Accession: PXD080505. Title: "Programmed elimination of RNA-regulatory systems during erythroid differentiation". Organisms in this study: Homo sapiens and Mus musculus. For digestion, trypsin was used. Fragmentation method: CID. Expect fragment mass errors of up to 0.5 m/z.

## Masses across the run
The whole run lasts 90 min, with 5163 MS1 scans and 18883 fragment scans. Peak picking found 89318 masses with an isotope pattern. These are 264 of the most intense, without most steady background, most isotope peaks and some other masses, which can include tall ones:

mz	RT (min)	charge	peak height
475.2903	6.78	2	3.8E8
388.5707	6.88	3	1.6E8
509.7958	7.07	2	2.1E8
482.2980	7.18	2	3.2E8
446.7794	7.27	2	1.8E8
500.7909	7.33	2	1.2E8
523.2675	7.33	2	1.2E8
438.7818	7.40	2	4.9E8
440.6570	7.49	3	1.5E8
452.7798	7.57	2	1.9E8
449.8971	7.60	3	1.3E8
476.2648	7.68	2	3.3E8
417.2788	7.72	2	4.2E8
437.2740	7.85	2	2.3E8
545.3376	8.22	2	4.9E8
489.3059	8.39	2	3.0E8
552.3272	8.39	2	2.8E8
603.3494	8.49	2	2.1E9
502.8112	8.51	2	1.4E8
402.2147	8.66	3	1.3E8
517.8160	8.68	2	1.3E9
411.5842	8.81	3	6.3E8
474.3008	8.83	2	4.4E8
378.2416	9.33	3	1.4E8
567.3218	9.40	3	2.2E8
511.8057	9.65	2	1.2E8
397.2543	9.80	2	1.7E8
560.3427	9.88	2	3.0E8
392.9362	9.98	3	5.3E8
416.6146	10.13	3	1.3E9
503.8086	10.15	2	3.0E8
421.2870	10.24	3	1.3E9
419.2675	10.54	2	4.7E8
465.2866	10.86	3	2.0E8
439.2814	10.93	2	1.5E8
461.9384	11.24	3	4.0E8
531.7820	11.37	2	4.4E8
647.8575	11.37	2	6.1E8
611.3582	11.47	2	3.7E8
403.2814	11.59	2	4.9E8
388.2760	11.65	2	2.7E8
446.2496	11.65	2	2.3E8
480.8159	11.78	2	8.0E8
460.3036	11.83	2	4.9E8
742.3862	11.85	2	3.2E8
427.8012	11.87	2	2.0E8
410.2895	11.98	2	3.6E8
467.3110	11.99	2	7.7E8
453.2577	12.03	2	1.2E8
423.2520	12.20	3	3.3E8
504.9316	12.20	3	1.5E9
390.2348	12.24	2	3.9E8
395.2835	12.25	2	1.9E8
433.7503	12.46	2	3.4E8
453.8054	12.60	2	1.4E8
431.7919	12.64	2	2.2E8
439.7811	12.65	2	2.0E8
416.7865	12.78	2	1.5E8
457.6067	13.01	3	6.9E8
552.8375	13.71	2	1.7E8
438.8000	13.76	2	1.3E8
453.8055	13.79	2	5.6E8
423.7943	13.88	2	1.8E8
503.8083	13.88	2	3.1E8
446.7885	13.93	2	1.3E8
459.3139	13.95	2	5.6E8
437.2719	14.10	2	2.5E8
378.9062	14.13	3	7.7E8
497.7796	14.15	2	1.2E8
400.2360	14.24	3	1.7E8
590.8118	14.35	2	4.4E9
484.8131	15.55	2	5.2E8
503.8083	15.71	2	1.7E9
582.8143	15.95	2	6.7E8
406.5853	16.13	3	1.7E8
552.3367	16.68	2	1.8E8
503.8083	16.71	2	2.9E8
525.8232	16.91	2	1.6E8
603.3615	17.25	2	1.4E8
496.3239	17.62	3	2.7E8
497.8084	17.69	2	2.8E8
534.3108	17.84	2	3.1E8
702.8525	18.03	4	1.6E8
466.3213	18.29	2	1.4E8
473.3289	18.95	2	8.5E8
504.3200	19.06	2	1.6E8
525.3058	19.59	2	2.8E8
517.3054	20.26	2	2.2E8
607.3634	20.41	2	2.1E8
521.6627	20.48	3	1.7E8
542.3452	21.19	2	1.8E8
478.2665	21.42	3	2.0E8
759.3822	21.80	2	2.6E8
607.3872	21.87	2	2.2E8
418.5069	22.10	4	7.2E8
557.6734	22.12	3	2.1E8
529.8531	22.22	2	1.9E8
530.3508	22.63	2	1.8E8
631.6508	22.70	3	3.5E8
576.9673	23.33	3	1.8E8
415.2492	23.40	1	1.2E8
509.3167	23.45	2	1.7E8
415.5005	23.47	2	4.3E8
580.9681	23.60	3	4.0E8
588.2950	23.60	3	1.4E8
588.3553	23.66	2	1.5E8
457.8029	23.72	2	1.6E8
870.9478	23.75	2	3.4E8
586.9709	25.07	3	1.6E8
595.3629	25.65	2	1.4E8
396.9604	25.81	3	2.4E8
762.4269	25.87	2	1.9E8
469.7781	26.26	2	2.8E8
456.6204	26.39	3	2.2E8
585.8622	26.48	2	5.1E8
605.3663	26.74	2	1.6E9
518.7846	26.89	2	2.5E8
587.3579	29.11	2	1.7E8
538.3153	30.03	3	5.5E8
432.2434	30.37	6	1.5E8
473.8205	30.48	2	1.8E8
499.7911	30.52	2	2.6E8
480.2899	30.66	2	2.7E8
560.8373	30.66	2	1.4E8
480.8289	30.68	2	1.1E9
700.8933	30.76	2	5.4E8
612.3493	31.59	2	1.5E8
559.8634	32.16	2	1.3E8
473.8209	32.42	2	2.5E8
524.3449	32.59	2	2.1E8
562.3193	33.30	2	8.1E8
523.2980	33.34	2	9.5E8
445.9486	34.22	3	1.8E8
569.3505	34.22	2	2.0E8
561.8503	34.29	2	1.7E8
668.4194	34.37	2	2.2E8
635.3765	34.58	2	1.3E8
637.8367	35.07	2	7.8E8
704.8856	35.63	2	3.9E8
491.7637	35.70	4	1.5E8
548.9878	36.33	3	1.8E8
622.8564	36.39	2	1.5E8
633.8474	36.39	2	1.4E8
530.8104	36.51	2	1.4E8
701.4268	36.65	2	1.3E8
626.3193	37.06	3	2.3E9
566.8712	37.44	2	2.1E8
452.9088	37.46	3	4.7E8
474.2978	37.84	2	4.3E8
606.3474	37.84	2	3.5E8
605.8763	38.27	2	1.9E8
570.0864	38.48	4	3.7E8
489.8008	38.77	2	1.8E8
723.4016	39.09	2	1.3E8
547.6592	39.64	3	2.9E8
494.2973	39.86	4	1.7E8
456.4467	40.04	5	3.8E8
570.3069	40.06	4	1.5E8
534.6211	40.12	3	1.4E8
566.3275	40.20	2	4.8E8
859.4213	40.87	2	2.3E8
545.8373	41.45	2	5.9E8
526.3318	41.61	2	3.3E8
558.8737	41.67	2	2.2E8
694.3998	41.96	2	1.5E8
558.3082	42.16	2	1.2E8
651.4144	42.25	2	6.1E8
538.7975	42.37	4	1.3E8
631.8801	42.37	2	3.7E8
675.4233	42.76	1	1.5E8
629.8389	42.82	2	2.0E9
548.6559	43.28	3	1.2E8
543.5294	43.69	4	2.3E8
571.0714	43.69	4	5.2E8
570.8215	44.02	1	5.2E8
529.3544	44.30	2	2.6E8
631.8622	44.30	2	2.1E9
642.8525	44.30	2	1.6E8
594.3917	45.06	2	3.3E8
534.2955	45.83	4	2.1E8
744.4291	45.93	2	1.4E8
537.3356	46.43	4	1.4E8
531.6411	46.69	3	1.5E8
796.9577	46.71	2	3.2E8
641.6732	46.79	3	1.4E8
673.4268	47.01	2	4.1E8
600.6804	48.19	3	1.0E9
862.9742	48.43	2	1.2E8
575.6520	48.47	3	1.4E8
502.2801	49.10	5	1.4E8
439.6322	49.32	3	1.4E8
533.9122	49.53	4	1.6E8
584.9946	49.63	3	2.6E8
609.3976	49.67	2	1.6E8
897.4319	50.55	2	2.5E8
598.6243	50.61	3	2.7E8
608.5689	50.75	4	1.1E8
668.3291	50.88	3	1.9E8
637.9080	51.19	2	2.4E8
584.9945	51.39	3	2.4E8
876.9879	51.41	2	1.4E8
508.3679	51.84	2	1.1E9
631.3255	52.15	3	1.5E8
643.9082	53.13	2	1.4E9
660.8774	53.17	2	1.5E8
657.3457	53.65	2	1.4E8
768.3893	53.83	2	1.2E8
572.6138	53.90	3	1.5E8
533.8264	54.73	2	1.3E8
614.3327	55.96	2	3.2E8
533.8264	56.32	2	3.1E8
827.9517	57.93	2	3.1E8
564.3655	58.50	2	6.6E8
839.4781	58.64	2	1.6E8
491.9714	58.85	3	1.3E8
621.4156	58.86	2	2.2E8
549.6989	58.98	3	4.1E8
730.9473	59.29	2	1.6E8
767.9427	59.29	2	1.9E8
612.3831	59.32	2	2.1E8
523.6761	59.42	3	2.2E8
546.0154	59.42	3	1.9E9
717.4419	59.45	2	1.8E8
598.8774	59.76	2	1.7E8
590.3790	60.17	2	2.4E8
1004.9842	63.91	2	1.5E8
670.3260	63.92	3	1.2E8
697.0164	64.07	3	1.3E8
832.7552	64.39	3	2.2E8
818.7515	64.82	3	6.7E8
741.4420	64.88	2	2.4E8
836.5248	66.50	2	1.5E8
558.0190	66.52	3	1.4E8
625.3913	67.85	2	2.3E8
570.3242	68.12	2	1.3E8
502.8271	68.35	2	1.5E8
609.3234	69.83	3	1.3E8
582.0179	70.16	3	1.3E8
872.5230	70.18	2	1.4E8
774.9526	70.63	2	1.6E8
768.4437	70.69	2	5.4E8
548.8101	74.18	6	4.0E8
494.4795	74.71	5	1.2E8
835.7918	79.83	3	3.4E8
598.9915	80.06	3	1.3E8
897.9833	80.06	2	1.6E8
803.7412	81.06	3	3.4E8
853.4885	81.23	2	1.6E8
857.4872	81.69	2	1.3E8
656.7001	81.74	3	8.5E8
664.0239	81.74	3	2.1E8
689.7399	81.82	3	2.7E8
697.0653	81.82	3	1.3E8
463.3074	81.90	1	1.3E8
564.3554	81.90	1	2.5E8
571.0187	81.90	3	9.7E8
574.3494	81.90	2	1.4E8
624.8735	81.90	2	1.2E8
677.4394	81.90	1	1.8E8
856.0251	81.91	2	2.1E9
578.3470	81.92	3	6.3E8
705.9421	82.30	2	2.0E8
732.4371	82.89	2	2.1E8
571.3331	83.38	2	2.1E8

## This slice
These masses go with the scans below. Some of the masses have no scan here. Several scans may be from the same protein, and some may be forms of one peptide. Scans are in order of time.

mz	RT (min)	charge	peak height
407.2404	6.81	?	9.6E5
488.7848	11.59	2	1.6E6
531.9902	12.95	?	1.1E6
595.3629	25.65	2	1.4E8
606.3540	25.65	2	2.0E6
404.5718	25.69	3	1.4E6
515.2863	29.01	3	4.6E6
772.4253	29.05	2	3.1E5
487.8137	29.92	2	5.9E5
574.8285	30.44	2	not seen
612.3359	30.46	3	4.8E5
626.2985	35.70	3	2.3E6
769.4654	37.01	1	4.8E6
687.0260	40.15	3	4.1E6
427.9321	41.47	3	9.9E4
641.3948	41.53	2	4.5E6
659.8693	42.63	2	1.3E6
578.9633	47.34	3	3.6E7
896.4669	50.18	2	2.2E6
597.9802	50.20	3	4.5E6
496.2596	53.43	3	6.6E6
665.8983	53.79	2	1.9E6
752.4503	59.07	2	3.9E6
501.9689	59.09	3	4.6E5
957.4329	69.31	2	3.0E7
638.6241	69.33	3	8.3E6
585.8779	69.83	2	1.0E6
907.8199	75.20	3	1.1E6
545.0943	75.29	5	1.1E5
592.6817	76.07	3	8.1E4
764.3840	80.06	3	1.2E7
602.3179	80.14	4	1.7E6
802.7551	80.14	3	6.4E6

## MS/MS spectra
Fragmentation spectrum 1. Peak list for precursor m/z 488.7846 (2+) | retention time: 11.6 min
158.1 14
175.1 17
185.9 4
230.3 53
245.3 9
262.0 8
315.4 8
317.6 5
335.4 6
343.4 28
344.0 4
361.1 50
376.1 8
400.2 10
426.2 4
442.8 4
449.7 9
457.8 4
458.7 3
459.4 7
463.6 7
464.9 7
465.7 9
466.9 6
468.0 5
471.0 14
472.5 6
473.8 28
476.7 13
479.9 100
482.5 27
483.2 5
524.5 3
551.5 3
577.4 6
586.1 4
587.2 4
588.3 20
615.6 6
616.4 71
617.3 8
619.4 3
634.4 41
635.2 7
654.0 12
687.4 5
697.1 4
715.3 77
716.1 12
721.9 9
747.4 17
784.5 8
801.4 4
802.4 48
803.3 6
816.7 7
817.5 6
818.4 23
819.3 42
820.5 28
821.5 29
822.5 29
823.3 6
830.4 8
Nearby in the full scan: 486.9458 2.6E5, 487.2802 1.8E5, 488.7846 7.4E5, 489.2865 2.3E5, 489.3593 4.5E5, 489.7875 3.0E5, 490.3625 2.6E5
Assignments: 175.1 is y1 +R, 262.0 is y2 +S, 361.1 is y3 +V, 577.4 is y5 +SE, 634.4 is y6 +G, 400.2 is b2 +[TMT6plex]-LG, 616.4 is b4 +SE, 715.3 is b5 +V, 802.4 is b6 +S, 158.1 is y1-NH3, 459.4 is a3, 588.3 is a4, 687.4 is a5, 479.9 is prec-H2O^2+, 635.2 is y6 iso1, 716.1 is b5 iso1, 803.3 is b6 iso1
Ranked matches:
1. [TMT6plex]-LGSEVSR 98%
Source protein: RAB11-binding protein RELCH (Relch, Q148V7)

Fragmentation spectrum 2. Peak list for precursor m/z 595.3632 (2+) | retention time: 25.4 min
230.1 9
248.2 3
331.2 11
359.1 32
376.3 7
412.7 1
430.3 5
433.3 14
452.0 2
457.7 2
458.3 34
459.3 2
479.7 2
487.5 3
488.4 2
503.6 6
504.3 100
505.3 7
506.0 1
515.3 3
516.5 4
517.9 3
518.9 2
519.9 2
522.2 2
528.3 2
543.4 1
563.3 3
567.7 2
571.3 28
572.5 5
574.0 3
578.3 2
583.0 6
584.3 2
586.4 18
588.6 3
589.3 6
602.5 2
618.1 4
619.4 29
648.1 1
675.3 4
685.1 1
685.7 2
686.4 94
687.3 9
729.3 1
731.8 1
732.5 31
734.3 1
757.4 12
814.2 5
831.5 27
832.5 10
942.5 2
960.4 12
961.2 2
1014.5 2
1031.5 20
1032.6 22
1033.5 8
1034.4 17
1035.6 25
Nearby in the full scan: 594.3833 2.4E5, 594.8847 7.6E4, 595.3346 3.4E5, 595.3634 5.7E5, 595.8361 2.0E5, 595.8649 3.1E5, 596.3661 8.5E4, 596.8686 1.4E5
Assignments: 376.3 is y1 +K[TMT6plex], 433.3 is y2 +G, 504.3 is y3 +A, 619.4 is y4 +D, 732.5 is y5 +L, 831.5 is y6 +V, 359.1 is b1 +[TMT6plex]-E, 458.3 is b2 +V, 571.3 is b3 +L, 686.4 is b4 +D, 757.4 is b5 +A, 331.2 is a1, 430.3 is a2, 586.4 is prec-H2O^2+, 459.3 is b2 iso1, 505.3 is y3 iso1, 687.3 is b4 iso1, 832.5 is y6 iso1
Ranked matches:
1. [TMT6plex]-EVLDAGK[TMT6plex] 99%
Source protein: Purine nucleoside phosphorylase (Pnp, P23492)

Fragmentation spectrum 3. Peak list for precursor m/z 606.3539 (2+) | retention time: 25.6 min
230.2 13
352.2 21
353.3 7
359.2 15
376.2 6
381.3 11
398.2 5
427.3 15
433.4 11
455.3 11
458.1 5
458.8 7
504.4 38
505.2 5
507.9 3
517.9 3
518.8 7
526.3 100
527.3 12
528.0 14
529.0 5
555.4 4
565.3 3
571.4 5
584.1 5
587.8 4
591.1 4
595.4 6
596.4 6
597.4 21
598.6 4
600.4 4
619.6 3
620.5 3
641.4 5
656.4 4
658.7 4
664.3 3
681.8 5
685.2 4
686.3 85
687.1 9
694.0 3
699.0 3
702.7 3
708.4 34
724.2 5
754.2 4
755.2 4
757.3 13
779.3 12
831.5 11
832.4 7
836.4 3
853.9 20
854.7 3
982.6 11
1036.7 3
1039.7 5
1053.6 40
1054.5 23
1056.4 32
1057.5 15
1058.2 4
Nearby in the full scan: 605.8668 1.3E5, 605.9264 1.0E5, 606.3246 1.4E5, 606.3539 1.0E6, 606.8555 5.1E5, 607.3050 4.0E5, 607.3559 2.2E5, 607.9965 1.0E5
Against scan 2, this peptide measures about 21.98 Da heavier. The peaks in common include that scan's b1, b3, y1, y2 and y3. Moved by the same mass: scan 2's b4 to 708.4, b5 to 779.3, y4 to 641.4.
Assignments: 376.2 is y1 +K[TMT6plex], 433.4 is y2 +G, 504.4 is y3 +A, 641.4 is y4 +D[Cation:Na], 427.3 is y6^2+ +VL, 359.2 is b1 +[TMT6plex]-E, 571.4 is b3 +VL, 708.4 is b4 +D[Cation:Na], 779.3 is b5 +A, 836.4 is b6 +G, 597.4 is prec-H2O^2+
Ranked matches:
1. [TMT6plex]-EVLDAGK[TMT6plex], carrying a sodium ion in place of a proton (+21.982 Da) at an undetermined site 90%
Source protein: Purine nucleoside phosphorylase (Pnp, P23492)

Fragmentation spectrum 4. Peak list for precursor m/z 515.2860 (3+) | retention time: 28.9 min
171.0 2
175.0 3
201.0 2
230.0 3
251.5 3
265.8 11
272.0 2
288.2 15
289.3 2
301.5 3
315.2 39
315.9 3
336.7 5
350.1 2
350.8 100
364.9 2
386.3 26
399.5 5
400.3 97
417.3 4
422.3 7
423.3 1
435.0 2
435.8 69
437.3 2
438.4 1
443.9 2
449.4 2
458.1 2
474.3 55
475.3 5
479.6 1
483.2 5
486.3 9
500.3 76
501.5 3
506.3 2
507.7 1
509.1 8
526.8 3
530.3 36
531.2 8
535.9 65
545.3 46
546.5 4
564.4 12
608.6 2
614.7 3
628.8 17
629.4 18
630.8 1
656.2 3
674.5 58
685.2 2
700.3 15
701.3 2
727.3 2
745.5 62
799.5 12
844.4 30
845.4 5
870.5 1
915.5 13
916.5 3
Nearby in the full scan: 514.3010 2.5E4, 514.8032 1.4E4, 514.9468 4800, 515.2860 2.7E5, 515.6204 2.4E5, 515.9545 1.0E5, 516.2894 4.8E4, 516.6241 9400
Assignments: 175.0 is y1 +R, 288.2 is y2 +L, 417.3 is y3 +E, 474.3 is y4 +G, 545.3 is y5 +A, 674.5 is y6 +E, 745.5 is y7 +A, 844.4 is y8 +V, 915.5 is y9 +A, 530.3 is b2 +[TMT6plex]-YH, 265.8 is b2^2+, 629.4 is b3 +V, 315.2 is b3^2+, 700.3 is b4 +A, 350.8 is b4^2+, 799.5 is b5 +V, 400.3 is b5^2+, 870.5 is b6 +A, 435.8 is b6^2+, 500.3 is b7^2+ +E, 535.9 is b8^2+ +A, 564.4 is b9^2+ +G, 628.8 is b10^2+ +E, 475.3 is y4 iso1, 531.2 is b2 iso1, 546.5 is y5 iso1, 701.3 is b4 iso1, 845.4 is y8 iso1, 916.5 is y9 iso1
Ranked matches:
1. [TMT6plex]-YHVAVAEAGELR 99%
Source protein: Protein bicaudal D homolog 2 (Bicd2, Q921C5)

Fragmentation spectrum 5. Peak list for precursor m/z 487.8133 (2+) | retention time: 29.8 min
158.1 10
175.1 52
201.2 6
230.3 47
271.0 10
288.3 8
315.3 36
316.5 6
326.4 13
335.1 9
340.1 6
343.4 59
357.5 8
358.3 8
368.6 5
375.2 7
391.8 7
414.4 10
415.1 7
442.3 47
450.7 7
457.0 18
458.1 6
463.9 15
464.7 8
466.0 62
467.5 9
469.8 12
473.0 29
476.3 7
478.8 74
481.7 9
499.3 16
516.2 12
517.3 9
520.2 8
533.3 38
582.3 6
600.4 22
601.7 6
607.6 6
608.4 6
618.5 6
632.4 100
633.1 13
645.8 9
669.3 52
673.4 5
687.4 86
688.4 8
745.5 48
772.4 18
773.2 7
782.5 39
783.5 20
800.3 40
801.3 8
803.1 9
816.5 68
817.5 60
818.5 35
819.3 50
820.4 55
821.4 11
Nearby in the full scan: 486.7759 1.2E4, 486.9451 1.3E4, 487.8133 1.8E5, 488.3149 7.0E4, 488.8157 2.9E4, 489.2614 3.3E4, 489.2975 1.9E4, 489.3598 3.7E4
Assignments: 175.1 is y1 +R, 288.3 is y2 +L, 375.2 is y3 +S, 476.3 is y4 +T, 533.3 is y5 +G, 632.4 is y6 +V, 343.4 is b1 +[TMT6plex]-L, 442.3 is b2 +V, 499.3 is b3 +G, 600.4 is b4 +T, 687.4 is b5 +S, 158.1 is y1-NH3, 358.3 is y3-NH3, 582.3 is b4-H2O, 782.5 is b6-H2O, 315.3 is a1, 414.4 is a2, 478.8 is prec-H2O^2+, 688.4 is b5 iso1, 783.5 is b6-H2O iso1
Ranked matches:
1. [TMT6plex]-LVGTSLR 98%
Source protein: SH3 domain-binding protein 1 (Sh3bp1, P55194)

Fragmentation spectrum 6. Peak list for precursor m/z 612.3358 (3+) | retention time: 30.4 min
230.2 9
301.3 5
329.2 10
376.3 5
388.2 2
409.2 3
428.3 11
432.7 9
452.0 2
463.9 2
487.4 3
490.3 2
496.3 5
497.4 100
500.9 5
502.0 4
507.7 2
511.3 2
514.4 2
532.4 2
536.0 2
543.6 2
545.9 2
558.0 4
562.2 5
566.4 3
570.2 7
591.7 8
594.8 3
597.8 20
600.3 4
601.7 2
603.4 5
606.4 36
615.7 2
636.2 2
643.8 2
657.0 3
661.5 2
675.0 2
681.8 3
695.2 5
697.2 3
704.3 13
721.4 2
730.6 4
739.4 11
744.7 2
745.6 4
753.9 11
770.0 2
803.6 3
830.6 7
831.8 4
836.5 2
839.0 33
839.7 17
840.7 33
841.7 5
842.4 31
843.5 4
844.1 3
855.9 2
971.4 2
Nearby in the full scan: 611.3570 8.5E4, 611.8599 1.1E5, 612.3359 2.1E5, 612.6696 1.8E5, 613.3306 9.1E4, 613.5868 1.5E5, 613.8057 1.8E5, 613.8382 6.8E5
Assignments: no assignments
Ranked matches: unidentified

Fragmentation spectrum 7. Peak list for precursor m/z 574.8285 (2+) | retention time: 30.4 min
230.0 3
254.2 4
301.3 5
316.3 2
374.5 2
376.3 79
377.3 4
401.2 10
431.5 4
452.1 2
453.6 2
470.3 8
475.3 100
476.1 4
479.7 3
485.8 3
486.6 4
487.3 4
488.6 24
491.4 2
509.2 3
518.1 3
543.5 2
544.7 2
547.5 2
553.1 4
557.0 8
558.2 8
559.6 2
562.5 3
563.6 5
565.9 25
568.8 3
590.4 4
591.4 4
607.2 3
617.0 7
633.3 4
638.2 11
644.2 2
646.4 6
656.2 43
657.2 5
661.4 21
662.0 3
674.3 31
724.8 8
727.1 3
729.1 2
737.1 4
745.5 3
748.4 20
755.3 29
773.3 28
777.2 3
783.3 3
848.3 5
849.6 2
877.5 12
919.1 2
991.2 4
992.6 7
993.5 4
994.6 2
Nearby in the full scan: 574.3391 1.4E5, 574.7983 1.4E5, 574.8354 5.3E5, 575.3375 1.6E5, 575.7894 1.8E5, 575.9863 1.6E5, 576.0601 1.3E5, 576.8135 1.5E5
Assignments: 376.3 is y1 +K[TMT6plex], 475.3 is y2 +V, 661.4 is y3 +W, 748.4 is y4 +S, 877.5 is y5 +E, 401.2 is b4, 674.3 is b6 +SW, 773.3 is b7 +V, 254.2 is b3-H2O, 470.3 is b5-H2O, 656.2 is b6-H2O, 755.3 is b7-H2O, 565.9 is prec-H2O^2+, 377.3 is y1 iso1, 657.2 is b6-H2O iso1
Ranked matches:
1. ATVESWVK[TMT6plex] 98%
Source protein: Phosphatidate phosphatase LPIN2 (Lpin2, Q99PI5)

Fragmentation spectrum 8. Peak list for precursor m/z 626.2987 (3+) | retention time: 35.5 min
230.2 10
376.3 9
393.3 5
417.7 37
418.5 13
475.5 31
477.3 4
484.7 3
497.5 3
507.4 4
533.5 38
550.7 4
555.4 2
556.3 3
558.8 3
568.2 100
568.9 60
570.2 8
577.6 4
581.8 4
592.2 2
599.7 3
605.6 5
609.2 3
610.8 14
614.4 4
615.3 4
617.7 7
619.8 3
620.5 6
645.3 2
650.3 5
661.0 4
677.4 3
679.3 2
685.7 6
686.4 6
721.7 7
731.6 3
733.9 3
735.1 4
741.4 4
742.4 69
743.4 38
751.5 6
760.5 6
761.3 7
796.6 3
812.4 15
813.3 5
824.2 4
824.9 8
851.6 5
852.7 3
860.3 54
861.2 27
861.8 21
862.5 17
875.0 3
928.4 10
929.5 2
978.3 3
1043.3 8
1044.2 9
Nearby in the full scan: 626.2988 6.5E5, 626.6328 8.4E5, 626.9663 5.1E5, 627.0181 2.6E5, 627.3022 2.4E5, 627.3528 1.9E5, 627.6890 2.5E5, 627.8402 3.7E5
Assignments: no assignments
Ranked matches: not identified

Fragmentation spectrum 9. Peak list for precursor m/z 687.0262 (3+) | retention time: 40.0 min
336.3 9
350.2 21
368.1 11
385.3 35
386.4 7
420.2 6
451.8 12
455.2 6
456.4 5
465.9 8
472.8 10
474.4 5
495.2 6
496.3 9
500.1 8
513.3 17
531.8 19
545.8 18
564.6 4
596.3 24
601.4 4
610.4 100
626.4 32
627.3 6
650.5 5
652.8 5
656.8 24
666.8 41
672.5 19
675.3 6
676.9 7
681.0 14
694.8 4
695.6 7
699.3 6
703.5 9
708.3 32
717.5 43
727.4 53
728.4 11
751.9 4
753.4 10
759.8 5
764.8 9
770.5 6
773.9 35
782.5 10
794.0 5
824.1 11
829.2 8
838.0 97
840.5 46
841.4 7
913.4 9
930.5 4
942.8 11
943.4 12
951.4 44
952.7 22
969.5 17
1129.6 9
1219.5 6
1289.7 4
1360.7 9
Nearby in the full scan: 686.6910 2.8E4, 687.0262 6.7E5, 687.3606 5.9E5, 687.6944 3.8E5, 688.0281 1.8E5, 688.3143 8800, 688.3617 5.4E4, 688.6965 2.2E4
Assignments: 385.3 is y3 +PLR, 513.3 is y4 +Q, 626.4 is y5 +L, 727.4 is y6 +T, 840.5 is y7 +L, 969.5 is y8 +E, 1129.6 is y9 +C[Carbamidomethyl], 1289.7 is y10 +C[Carbamidomethyl], 1360.7 is y11 +A, 794.0 is y13^2+ +PE, 699.3 is b4, 350.2 is b4^2+, 770.5 is b5 +A, 930.5 is b6 +C[Carbamidomethyl], 465.9 is b6^2+, 545.8 is b7^2+ +C[Carbamidomethyl], 1219.5 is b8 +E, 610.4 is b8^2+, 666.8 is b9^2+ +L, 717.5 is b10^2+ +T, 773.9 is b11^2+ +L, 838.0 is b12^2+ +Q, 943.4 is b14^2+ +PL, 368.1 is y3-NH3, 495.2 is y4-H2O, 496.3 is y4-NH3, 455.2 is b2-H2O, 753.4 is b5-NH3, 913.4 is b6-NH3, 601.4 is b8-H2O^2+, 708.3 is b10-H2O^2+, 764.8 is b11-H2O^2+, 386.4 is y3 iso1, 627.3 is y5 iso1, 728.4 is y6 iso1, 841.4 is y7 iso1
Ranked matches:
1. [TMT6plex]-RSPEAC[Carbamidomethyl]C[Carbamidomethyl]ELTLQPLR 99%
Source protein: Uroporphyrinogen decarboxylase (Urod, P70697)

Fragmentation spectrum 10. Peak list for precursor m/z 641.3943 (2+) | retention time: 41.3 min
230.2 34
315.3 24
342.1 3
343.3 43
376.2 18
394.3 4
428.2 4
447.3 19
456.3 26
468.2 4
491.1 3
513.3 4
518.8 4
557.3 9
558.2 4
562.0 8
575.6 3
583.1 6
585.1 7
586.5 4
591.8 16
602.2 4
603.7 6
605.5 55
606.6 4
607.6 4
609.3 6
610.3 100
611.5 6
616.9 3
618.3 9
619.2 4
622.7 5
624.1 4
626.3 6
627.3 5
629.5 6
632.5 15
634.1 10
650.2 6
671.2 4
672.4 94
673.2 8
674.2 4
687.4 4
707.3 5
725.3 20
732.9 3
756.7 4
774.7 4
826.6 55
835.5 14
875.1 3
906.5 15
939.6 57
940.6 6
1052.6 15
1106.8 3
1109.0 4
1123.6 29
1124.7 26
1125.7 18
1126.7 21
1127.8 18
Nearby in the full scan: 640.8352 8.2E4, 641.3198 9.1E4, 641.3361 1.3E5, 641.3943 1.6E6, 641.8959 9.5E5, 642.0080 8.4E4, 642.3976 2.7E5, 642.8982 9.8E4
Assignments: 376.2 is y1 +K[TMT6plex], 447.3 is y2 +A, 610.3 is y3 +Y, 725.3 is y4 +D, 826.6 is y5 +T, 939.6 is y6 +I, 343.3 is b1 +[TMT6plex]-I, 456.3 is b2 +I, 557.3 is b3 +T, 672.4 is b4 +D, 835.5 is b5 +Y, 906.5 is b6 +A, 707.3 is y4-H2O, 315.3 is a1, 632.5 is prec-H2O^2+, 558.2 is b3 iso1, 673.2 is b4 iso1, 940.6 is y6 iso1
Ranked matches:
1. [TMT6plex]-IITDYAK[TMT6plex] 99%
Source protein: Eukaryotic translation initiation factor 2D (Eif2d, Q61211)

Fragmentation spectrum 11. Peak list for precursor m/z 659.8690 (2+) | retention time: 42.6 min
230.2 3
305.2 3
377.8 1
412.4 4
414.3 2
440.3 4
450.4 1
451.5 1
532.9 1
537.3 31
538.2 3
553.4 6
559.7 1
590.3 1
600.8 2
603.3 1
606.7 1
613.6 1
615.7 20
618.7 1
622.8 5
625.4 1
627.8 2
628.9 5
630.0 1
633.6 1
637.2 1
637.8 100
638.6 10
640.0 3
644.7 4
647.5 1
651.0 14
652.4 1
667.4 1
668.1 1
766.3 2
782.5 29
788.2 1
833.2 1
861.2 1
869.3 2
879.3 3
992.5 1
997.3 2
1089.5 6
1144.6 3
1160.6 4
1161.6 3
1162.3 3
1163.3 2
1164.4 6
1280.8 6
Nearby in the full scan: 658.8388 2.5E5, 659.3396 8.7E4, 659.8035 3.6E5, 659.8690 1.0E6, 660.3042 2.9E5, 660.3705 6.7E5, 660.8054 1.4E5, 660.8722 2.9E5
Assignments: 537.3 is y4, 766.3 is y6 +ND, 440.3 is b2 +[TMT6plex]-PL, 553.4 is b3 +L, 667.4 is b4 +N, 782.5 is b5 +D, 1144.6 is b8 +SQF, 305.2 is y2-NH3, 412.4 is a2, 651.0 is prec-H2O^2+, 538.2 is y4 iso1
Ranked matches:
1. [TMT6plex]-PLLNDSQFR 99%
Source protein: Carnitine O-palmitoyltransferase 2, mitochondrial (Cpt2, P52825)

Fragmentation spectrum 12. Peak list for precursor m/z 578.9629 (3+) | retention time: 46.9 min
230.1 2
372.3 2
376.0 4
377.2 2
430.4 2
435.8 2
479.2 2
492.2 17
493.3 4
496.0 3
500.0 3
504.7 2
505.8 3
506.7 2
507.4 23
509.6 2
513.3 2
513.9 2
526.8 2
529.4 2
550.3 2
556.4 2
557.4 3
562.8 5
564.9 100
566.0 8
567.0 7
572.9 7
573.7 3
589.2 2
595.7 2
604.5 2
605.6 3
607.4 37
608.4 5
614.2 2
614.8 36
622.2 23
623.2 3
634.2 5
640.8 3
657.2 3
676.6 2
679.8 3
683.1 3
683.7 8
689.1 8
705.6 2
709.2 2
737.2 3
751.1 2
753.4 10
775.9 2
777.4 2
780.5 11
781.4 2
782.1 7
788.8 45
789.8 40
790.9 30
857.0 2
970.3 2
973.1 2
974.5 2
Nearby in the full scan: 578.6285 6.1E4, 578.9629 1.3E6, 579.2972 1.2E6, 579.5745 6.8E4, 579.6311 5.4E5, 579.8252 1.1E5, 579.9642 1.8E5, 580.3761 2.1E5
Assignments: no assignments
Ranked matches: not identified

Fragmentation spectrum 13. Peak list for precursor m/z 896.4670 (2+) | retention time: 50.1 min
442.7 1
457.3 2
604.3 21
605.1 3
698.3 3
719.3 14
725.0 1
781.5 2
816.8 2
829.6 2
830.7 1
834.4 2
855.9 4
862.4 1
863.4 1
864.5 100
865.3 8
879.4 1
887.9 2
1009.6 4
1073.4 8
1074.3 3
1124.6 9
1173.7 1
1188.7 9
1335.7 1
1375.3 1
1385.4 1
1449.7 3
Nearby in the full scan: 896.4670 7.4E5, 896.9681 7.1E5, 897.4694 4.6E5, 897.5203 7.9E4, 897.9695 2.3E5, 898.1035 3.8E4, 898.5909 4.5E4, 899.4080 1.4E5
Assignments: 457.3 is y4, 604.3 is y5 +F, 719.3 is y6 +D, 834.4 is y7 +D, 1449.7 is y12, 698.3 is b4, 1073.4 is b7 +M[Oxidation]LD, 1188.7 is b8 +D, 1335.7 is b9 +F, 605.1 is y5 iso1, 1074.3 is b7 iso1
Ranked matches:
1. [TMT6plex]-LVQQM[Oxidation]LDDFGPQR 99%
Source protein: Uroporphyrinogen decarboxylase (Urod, P70697)

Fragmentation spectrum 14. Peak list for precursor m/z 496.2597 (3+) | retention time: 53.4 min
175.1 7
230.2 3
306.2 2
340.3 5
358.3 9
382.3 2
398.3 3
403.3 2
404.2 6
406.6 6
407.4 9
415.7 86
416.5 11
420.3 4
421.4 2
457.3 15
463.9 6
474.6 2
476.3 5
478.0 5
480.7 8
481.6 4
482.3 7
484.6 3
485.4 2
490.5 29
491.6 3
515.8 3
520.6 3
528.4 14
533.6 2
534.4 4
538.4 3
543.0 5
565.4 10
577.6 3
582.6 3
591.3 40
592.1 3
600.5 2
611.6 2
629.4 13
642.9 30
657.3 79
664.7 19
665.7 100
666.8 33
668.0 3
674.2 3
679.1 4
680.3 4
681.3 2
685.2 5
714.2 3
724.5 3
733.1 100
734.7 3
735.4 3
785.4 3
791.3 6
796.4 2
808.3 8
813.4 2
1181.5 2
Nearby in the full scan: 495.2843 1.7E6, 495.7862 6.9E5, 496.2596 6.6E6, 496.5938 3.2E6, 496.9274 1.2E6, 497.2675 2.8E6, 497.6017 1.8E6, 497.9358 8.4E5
Assignments: 175.1 is y1 +R, 306.2 is y2 +M, 420.3 is y3 +N, 680.3 is y5 +FL, 808.3 is y6 +Q, 480.7 is y7^2+ +E[Cation:Na], 515.8 is y8^2+ +A, 565.4 is y9^2+ +V, 358.3 is b1 +[TMT6plex]-Q, 457.3 is b2 +V, 528.4 is b3 +A, 404.2 is b5^2+ +E[Cation:Na]Q, 534.4 is b7^2+ +FL, 1181.5 is b8 +N, 591.3 is b8^2+, 657.3 is b9^2+ +M, 791.3 is y6-NH3, 490.5 is prec-H2O^3+, 681.3 is y5 iso1
Ranked matches:
1. [TMT6plex]-QVAEQFLNMR with a sodium ion in place of a proton (+21.982 Da) (unlocalised) 40%
Source protein: Cytochrome b-c1 complex subunit 2, mitochondrial (Uqcrc2, Q9DB77), if the peptide is right

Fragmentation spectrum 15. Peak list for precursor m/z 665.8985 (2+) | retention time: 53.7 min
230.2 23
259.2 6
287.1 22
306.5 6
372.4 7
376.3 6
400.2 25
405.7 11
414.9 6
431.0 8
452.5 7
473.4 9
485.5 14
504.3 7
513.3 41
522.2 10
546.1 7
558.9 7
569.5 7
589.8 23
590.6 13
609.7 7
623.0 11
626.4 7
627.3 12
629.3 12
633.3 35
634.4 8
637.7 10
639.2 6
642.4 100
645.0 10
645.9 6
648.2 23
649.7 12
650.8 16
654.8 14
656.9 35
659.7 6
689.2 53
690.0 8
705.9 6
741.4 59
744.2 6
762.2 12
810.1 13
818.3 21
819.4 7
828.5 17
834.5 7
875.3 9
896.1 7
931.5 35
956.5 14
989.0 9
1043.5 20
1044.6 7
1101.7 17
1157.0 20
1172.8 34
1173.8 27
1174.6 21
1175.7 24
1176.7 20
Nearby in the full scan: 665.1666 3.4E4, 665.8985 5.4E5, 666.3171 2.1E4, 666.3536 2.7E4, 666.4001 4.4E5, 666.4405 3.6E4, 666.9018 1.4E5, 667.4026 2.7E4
Assignments: 689.2 is y6, 818.3 is y7 +E, 931.5 is y8 +L, 287.1 is b1 +[TMT6plex]-G, 400.2 is b2 +L, 513.3 is b3 +L, 642.4 is b4 +E, 741.4 is b5 +V, 828.5 is b6 +S, 956.5 is b7 +Q, 1043.5 is b8 +S, 259.2 is a1, 372.4 is a2, 656.9 is prec-H2O^2+, 819.4 is y7 iso1
Ranked matches:
1. [TMT6plex]-GLLEVSQSLR 99%
Source protein: Tax1-binding protein 1 homolog (Tax1bp1, Q3UKC1)

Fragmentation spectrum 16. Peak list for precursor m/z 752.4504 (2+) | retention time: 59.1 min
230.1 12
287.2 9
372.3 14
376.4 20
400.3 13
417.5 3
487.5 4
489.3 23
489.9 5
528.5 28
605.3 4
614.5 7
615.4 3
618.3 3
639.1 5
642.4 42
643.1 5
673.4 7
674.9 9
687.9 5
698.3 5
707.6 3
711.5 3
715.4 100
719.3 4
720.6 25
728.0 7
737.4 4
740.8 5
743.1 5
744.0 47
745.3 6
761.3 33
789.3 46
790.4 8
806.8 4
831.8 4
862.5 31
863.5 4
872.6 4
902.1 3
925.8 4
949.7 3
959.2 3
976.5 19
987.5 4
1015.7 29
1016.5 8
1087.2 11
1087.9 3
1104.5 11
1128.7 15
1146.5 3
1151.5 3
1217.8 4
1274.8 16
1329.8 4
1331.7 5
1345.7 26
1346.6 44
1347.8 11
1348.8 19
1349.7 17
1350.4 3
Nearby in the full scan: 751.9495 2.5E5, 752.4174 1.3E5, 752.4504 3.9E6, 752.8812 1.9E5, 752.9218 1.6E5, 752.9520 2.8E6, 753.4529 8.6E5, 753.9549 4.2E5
Assignments: 376.4 is y1 +K[TMT6plex], 489.3 is y2 +L, 618.3 is y3 +E, 715.4 is y4 +P, 862.5 is y5 +F, 976.5 is y6 +N, 1104.5 is y7 +Q, 1217.8 is y8 +L, 287.2 is b1 +[TMT6plex]-G, 400.3 is b2 +L, 528.5 is b3 +Q, 642.4 is b4 +N, 789.3 is b5 +F, 1015.7 is b7 +PE, 1128.7 is b8 +L, 372.3 is a2, 987.5 is a7, 790.4 is b5 iso1, 863.5 is y5 iso1
Ranked matches:
1. [TMT6plex]-GLQNFPELK[TMT6plex] 99%
Source protein: Uroporphyrinogen decarboxylase (Urod, P70697)

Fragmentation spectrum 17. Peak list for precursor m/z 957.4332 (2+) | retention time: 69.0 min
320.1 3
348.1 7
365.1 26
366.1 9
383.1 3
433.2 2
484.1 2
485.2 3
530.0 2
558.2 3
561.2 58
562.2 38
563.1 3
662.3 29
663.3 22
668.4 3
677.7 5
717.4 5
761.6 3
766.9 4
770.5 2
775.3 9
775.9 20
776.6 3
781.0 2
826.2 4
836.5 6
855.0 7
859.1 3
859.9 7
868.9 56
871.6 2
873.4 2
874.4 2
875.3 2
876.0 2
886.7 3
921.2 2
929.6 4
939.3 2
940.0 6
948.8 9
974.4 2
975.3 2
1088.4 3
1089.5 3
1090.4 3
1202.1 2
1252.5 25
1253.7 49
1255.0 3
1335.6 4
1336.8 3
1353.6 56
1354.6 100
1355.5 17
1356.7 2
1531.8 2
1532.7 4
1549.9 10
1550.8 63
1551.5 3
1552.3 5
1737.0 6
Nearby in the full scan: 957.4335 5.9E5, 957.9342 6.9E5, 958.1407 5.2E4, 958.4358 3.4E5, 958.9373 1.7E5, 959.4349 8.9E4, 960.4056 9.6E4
Assignments: 365.1 is y2 +WC[Carbamidomethyl], 561.2 is y4 +PV, 662.3 is y5 +T, 558.2 is b3 +[TMT6plex]-AAW, 873.4 is b6 +GEE, 974.4 is b7 +T, 1089.5 is b8 +D, 1252.5 is b9 +Y, 1353.6 is b10 +T, 1549.9 is b12 +PV, 1335.6 is b10-H2O, 1531.8 is b12-H2O, 1532.7 is b12-NH3, 366.1 is y2 iso1, 1090.4 is b8 iso1, 1336.8 is b10-H2O iso1
Ranked matches:
1. [TMT6plex]-AAWGEETDYTPVWC[Carbamidomethyl] 99%
Source protein: Uroporphyrinogen decarboxylase (Urod, P70697)

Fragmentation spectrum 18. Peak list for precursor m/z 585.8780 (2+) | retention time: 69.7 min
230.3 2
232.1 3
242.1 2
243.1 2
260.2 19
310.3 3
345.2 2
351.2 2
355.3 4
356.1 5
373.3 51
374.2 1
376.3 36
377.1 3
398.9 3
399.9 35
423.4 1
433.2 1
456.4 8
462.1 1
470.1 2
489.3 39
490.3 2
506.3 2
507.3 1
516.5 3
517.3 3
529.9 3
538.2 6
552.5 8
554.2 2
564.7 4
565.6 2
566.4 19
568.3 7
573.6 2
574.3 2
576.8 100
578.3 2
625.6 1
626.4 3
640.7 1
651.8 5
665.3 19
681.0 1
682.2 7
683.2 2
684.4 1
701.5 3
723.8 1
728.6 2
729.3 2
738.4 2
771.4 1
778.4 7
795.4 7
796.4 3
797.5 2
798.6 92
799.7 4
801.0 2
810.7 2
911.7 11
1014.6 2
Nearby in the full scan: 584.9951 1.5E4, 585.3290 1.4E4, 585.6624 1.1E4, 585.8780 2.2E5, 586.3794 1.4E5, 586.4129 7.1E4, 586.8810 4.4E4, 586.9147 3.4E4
Assignments: 376.3 is y1 +K[TMT6plex], 489.3 is y2 +L, 701.5 is y4 +IV, 351.2 is y4^2+, 798.6 is y5 +P, 399.9 is y5^2+, 911.7 is y6 +L, 456.4 is y6^2+, 260.2 is b2 +QM, 373.3 is b3 +L, 470.1 is b4 +P, 795.4 is b7 +IVL, 242.1 is b2-H2O, 356.1 is b3-NH3, 566.4 is b5-NH3, 665.3 is b6-NH3, 778.4 is b7-NH3, 232.1 is a2, 576.8 is prec-H2O^2+, 374.2 is b3 iso1, 377.1 is y1 iso1, 490.3 is y2 iso1, 796.4 is b7 iso1, 799.7 is y5 iso1
Ranked matches:
1. QMLPIVLK[TMT6plex] 98%
Source protein: Serine/threonine-protein phosphatase 2A 65 kDa regulatory subunit A beta isoform (Ppp2r1b, Q7TNP2)

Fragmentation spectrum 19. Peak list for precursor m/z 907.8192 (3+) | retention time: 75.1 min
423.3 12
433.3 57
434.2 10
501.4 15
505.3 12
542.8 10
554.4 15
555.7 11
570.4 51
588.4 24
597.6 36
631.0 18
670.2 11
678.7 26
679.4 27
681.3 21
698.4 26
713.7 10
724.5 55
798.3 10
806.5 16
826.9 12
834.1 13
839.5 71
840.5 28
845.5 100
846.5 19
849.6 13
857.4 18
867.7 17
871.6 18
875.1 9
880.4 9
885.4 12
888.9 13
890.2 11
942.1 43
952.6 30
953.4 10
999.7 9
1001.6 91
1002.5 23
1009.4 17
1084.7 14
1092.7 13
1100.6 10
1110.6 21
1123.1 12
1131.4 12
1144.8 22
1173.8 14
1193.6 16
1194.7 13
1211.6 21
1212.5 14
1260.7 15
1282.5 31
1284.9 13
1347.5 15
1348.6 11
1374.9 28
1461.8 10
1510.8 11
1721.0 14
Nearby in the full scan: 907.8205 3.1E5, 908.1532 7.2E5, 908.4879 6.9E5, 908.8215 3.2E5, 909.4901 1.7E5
Assignments: 433.3 is y2 +GK[TMT6plex], 570.4 is y3 +H, 698.4 is y4 +Q, 845.5 is y5 +F, 423.3 is y5^2+, 1001.6 is y7 +GV, 501.4 is y7^2+, 1100.6 is y8 +V, 1260.7 is y9 +C[Carbamidomethyl], 631.0 is y9^2+, 1510.8 is y11 +YS, 806.5 is y12^2+ +T, 857.4 is y13^2+ +T, 885.4 is y14^2+ +G, 942.1 is y15^2+ +L, 999.7 is y16^2+ +D, 1084.7 is y18^2+ +GI, 554.4 is b4, 724.5 is b6 +GI, 839.5 is b7 +D, 952.6 is b8 +L, 1110.6 is b10 +GT, 1211.6 is b11 +T, 1461.8 is b13 +YS, 1721.0 is b15 +C[Carbamidomethyl]V, 1173.8 is b21^2+, 1092.7 is b10-H2O, 597.6 is b11-H2O^2+, 880.4 is b16-H2O^2+, 434.2 is y2 iso1, 840.5 is b7 iso1, 846.5 is y5 iso1, 953.4 is b8 iso1, 1002.5 is y7 iso1, 1212.5 is b11 iso1
Ranked matches:
1. [TMT6plex]-GPAVGIDLGTTYSC[Carbamidomethyl]VGVFQHGK[TMT6plex] 99%
Source protein: Heat shock cognate 71 kDa protein (Hspa8, P63017)

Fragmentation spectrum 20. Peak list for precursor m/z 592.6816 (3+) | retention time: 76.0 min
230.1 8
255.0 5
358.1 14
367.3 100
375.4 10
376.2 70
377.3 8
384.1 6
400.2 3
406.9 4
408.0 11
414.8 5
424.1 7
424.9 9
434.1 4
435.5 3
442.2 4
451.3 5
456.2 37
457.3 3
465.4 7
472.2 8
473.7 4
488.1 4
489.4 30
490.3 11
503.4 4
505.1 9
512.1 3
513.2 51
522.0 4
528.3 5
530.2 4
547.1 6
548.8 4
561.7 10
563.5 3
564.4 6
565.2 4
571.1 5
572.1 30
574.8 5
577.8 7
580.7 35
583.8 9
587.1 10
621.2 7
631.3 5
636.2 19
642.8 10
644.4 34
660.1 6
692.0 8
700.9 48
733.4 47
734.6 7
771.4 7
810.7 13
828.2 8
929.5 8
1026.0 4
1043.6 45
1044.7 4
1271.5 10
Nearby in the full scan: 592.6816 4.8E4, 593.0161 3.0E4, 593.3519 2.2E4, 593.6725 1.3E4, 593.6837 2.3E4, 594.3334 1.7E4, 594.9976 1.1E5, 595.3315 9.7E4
Assignments: 376.2 is y1 +K[TMT6plex], 489.4 is y2 +I, 636.2 is y3 +F, 733.4 is y4 +P, 367.3 is y4^2+, 503.4 is y7^2+ +GTN, 400.2 is b2 +[TMT6plex]-LG, 513.2 is b3 +L, 771.4 is b5 +EE, 828.2 is b6 +G, 414.8 is b6^2+, 929.5 is b7 +T, 465.4 is b7^2+, 1043.6 is b8 +N, 571.1 is b9^2+ +P, 644.4 is b10^2+ +F, 700.9 is b11^2+ +I, 472.2 is y2-NH3, 456.2 is b7-H2O^2+, 561.7 is b9-H2O^2+, 692.0 is b11-H2O^2+, 377.3 is y1 iso1, 490.3 is y2 iso1, 734.6 is y4 iso1, 1044.7 is b8 iso1
Ranked matches:
1. [TMT6plex]-LGLEEGTNPFIK[TMT6plex] 99%
Source protein: Non-receptor tyrosine-protein kinase TYK2 (Tyk2, Q9R117)

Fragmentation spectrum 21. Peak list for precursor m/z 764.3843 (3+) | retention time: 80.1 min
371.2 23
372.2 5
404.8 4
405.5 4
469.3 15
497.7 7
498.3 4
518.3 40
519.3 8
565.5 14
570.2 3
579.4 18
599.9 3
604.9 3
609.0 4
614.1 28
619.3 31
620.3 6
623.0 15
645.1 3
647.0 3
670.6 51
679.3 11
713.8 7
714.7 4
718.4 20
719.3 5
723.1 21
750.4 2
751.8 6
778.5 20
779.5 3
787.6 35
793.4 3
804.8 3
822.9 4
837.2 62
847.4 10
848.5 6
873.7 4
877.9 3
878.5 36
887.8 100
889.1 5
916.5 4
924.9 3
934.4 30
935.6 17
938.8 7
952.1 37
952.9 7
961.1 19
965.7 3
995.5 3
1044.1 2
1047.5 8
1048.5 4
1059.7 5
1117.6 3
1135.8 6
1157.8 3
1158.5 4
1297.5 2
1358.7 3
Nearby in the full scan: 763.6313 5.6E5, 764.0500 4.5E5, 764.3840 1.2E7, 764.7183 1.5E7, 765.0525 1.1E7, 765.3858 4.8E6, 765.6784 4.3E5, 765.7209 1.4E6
Assignments: 371.2 is y3 +PVR, 518.3 is y4 +F, 619.3 is y5 +T, 718.4 is y6 +V, 847.4 is y7 +E, 934.4 is y8 +S, 1047.5 is y9 +L, 404.8 is b4^2+, 469.3 is b5^2+ +E, 579.4 is b7^2+ +GY, 623.0 is b8^2+ +S, 679.3 is b9^2+ +L, 723.1 is b10^2+ +S, 787.6 is b11^2+ +E, 837.2 is b12^2+ +V, 887.8 is b13^2+ +T, 961.1 is b14^2+ +F, 916.5 is y8-H2O, 1117.6 is y10-NH3, 670.6 is b9-H2O^2+, 713.8 is b10-H2O^2+, 778.5 is b11-H2O^2+, 878.5 is b13-H2O^2+, 952.1 is b14-H2O^2+, 372.2 is y3 iso1, 519.3 is y4 iso1, 620.3 is y5 iso1, 719.3 is y6 iso1, 848.5 is y7 iso1, 935.6 is y8 iso1, 1048.5 is y9 iso1
Ranked matches:
1. [TMT6plex]-FHMYEGYSLSEVTFPVR 99%
Source protein: a variant or close relative of Purine nucleoside phosphorylase (Pnp, P23492)

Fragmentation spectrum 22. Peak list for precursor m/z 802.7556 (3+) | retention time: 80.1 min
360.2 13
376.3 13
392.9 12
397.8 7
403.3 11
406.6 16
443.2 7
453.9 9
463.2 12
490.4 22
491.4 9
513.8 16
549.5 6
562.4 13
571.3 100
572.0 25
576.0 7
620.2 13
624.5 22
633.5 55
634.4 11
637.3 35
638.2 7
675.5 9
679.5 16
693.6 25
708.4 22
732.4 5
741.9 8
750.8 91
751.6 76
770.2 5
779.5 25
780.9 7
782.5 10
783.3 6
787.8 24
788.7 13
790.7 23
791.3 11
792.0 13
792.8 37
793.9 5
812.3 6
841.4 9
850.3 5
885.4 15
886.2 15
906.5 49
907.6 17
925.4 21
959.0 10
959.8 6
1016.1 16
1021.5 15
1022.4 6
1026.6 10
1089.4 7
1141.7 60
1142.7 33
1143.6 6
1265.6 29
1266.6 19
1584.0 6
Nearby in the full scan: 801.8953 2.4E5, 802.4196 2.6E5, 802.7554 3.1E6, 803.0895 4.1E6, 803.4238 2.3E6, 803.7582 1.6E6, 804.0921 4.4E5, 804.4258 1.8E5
Assignments: 376.3 is y1 +K[TMT6plex], 490.4 is y2 +N, 637.3 is y3 +F, 708.4 is y4 +A, 403.3 is y5^2+ +P, 906.5 is y6 +T, 453.9 is y6^2+, 1021.5 is y7 +D, 1265.6 is y9 +PF, 633.5 is y9^2+, 812.3 is b5, 925.4 is b6 +L, 463.2 is b6^2+, 1026.6 is b7 +T, 513.8 is b7^2+, 1141.7 is b8 +D, 571.3 is b8^2+, 620.2 is b9^2+ +P, 693.6 is b10^2+ +F, 750.8 is b11^2+ +D, 850.3 is b13^2+ +TP, 885.4 is b14^2+ +A, 959.0 is b15^2+ +F, 1016.1 is b16^2+ +N, 576.0 is y8-H2O^2+, 624.5 is y9-H2O^2+, 732.4 is y11-H2O^2+, 562.4 is b8-H2O^2+, 841.4 is b13-NH3^2+ or b13-H2O^2+, 491.4 is y2 iso1, 638.2 is y3 iso1, 907.6 is y6 iso1, 1022.4 is y7 iso1, 1142.7 is b8 iso1, 1266.6 is y9 iso1
Ranked matches:
1. [TMT6plex]-PNFSHLTDPFDTPAFNK[TMT6plex] 99%
Source protein: Nardilysin (Nrdc, Q8BHG1)

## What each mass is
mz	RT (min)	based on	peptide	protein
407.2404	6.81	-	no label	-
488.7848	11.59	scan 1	[TMT6plex]-LGSEVSR	Relch
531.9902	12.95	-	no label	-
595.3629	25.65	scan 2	[TMT6plex]-EVLDAGK[TMT6plex]	Pnp
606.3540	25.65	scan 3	[TMT6plex]-EVLDAGK[TMT6plex] plus a sodium ion in place of a proton (+21.982 Da), site not determined	Pnp
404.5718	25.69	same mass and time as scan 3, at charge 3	[TMT6plex]-EVLDAGK[TMT6plex] with a sodium ion in place of a proton (+21.982 Da); the site is not settled	Pnp
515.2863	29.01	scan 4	[TMT6plex]-YHVAVAEAGELR	Bicd2
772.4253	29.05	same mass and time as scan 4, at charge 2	[TMT6plex]-YHVAVAEAGELR	Bicd2
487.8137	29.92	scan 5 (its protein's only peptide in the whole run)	[TMT6plex]-LVGTSLR	Sh3bp1 (rests on one peptide)
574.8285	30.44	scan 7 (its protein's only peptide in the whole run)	ATVESWVK[TMT6plex]	Lpin2 (rests on one peptide)
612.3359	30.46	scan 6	no label	-
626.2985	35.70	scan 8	no label	-
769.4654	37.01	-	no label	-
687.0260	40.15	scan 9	[TMT6plex]-RSPEAC[Carbamidomethyl]C[Carbamidomethyl]ELTLQPLR	Urod
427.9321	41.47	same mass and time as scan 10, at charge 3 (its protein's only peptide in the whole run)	[TMT6plex]-IITDYAK[TMT6plex]	Eif2d (rests on one peptide)
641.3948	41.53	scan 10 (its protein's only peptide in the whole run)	[TMT6plex]-IITDYAK[TMT6plex]	Eif2d (rests on one peptide)
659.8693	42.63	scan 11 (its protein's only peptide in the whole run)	[TMT6plex]-PLLNDSQFR	Cpt2 (rests on one peptide)
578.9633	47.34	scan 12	no label	-
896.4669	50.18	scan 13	[TMT6plex]-LVQQM[Oxidation]LDDFGPQR	Urod
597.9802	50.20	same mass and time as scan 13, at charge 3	[TMT6plex]-LVQQM[Oxidation]LDDFGPQR	Urod
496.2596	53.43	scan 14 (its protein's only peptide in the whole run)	[TMT6plex]-QVAEQFLNMR with a sodium ion in place of a proton (+21.982 Da); the site is not settled (only a guess)	Uqcrc2, if the peptide is right (rests on one peptide)
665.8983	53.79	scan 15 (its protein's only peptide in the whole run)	[TMT6plex]-GLLEVSQSLR	Tax1bp1 (rests on one peptide)
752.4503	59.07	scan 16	[TMT6plex]-GLQNFPELK[TMT6plex]	Urod
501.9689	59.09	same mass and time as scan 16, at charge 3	[TMT6plex]-GLQNFPELK[TMT6plex]	Urod
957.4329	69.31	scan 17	[TMT6plex]-AAWGEETDYTPVWC[Carbamidomethyl]	Urod
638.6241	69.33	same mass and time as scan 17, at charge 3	[TMT6plex]-AAWGEETDYTPVWC[Carbamidomethyl]	Urod
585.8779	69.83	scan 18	QMLPIVLK[TMT6plex]	Ppp2r1b
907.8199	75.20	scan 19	[TMT6plex]-GPAVGIDLGTTYSC[Carbamidomethyl]VGVFQHGK[TMT6plex]	Hspa8
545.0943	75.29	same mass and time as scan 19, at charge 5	[TMT6plex]-GPAVGIDLGTTYSC[Carbamidomethyl]VGVFQHGK[TMT6plex]	Hspa8
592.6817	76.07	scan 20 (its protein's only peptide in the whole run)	[TMT6plex]-LGLEEGTNPFIK[TMT6plex]	Tyk2 (rests on one peptide)
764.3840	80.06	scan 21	[TMT6plex]-FHMYEGYSLSEVTFPVR	a variant or close relative of Pnp
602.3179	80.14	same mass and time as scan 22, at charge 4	[TMT6plex]-PNFSHLTDPFDTPAFNK[TMT6plex]	Nrdc
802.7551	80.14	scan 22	[TMT6plex]-PNFSHLTDPFDTPAFNK[TMT6plex]	Nrdc

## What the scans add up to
- Scans 2, 3 and 21: 2 peptides of Purine nucleoside phosphorylase (Pnp, P23492) or of its close relatives.
- Scans 9, 13, 16 and 17: 4 peptides of Uroporphyrinogen decarboxylase (Urod, P70697). These scans cover residues 7-15, 22-35, 60-74 and 320-332 of its 367 residues.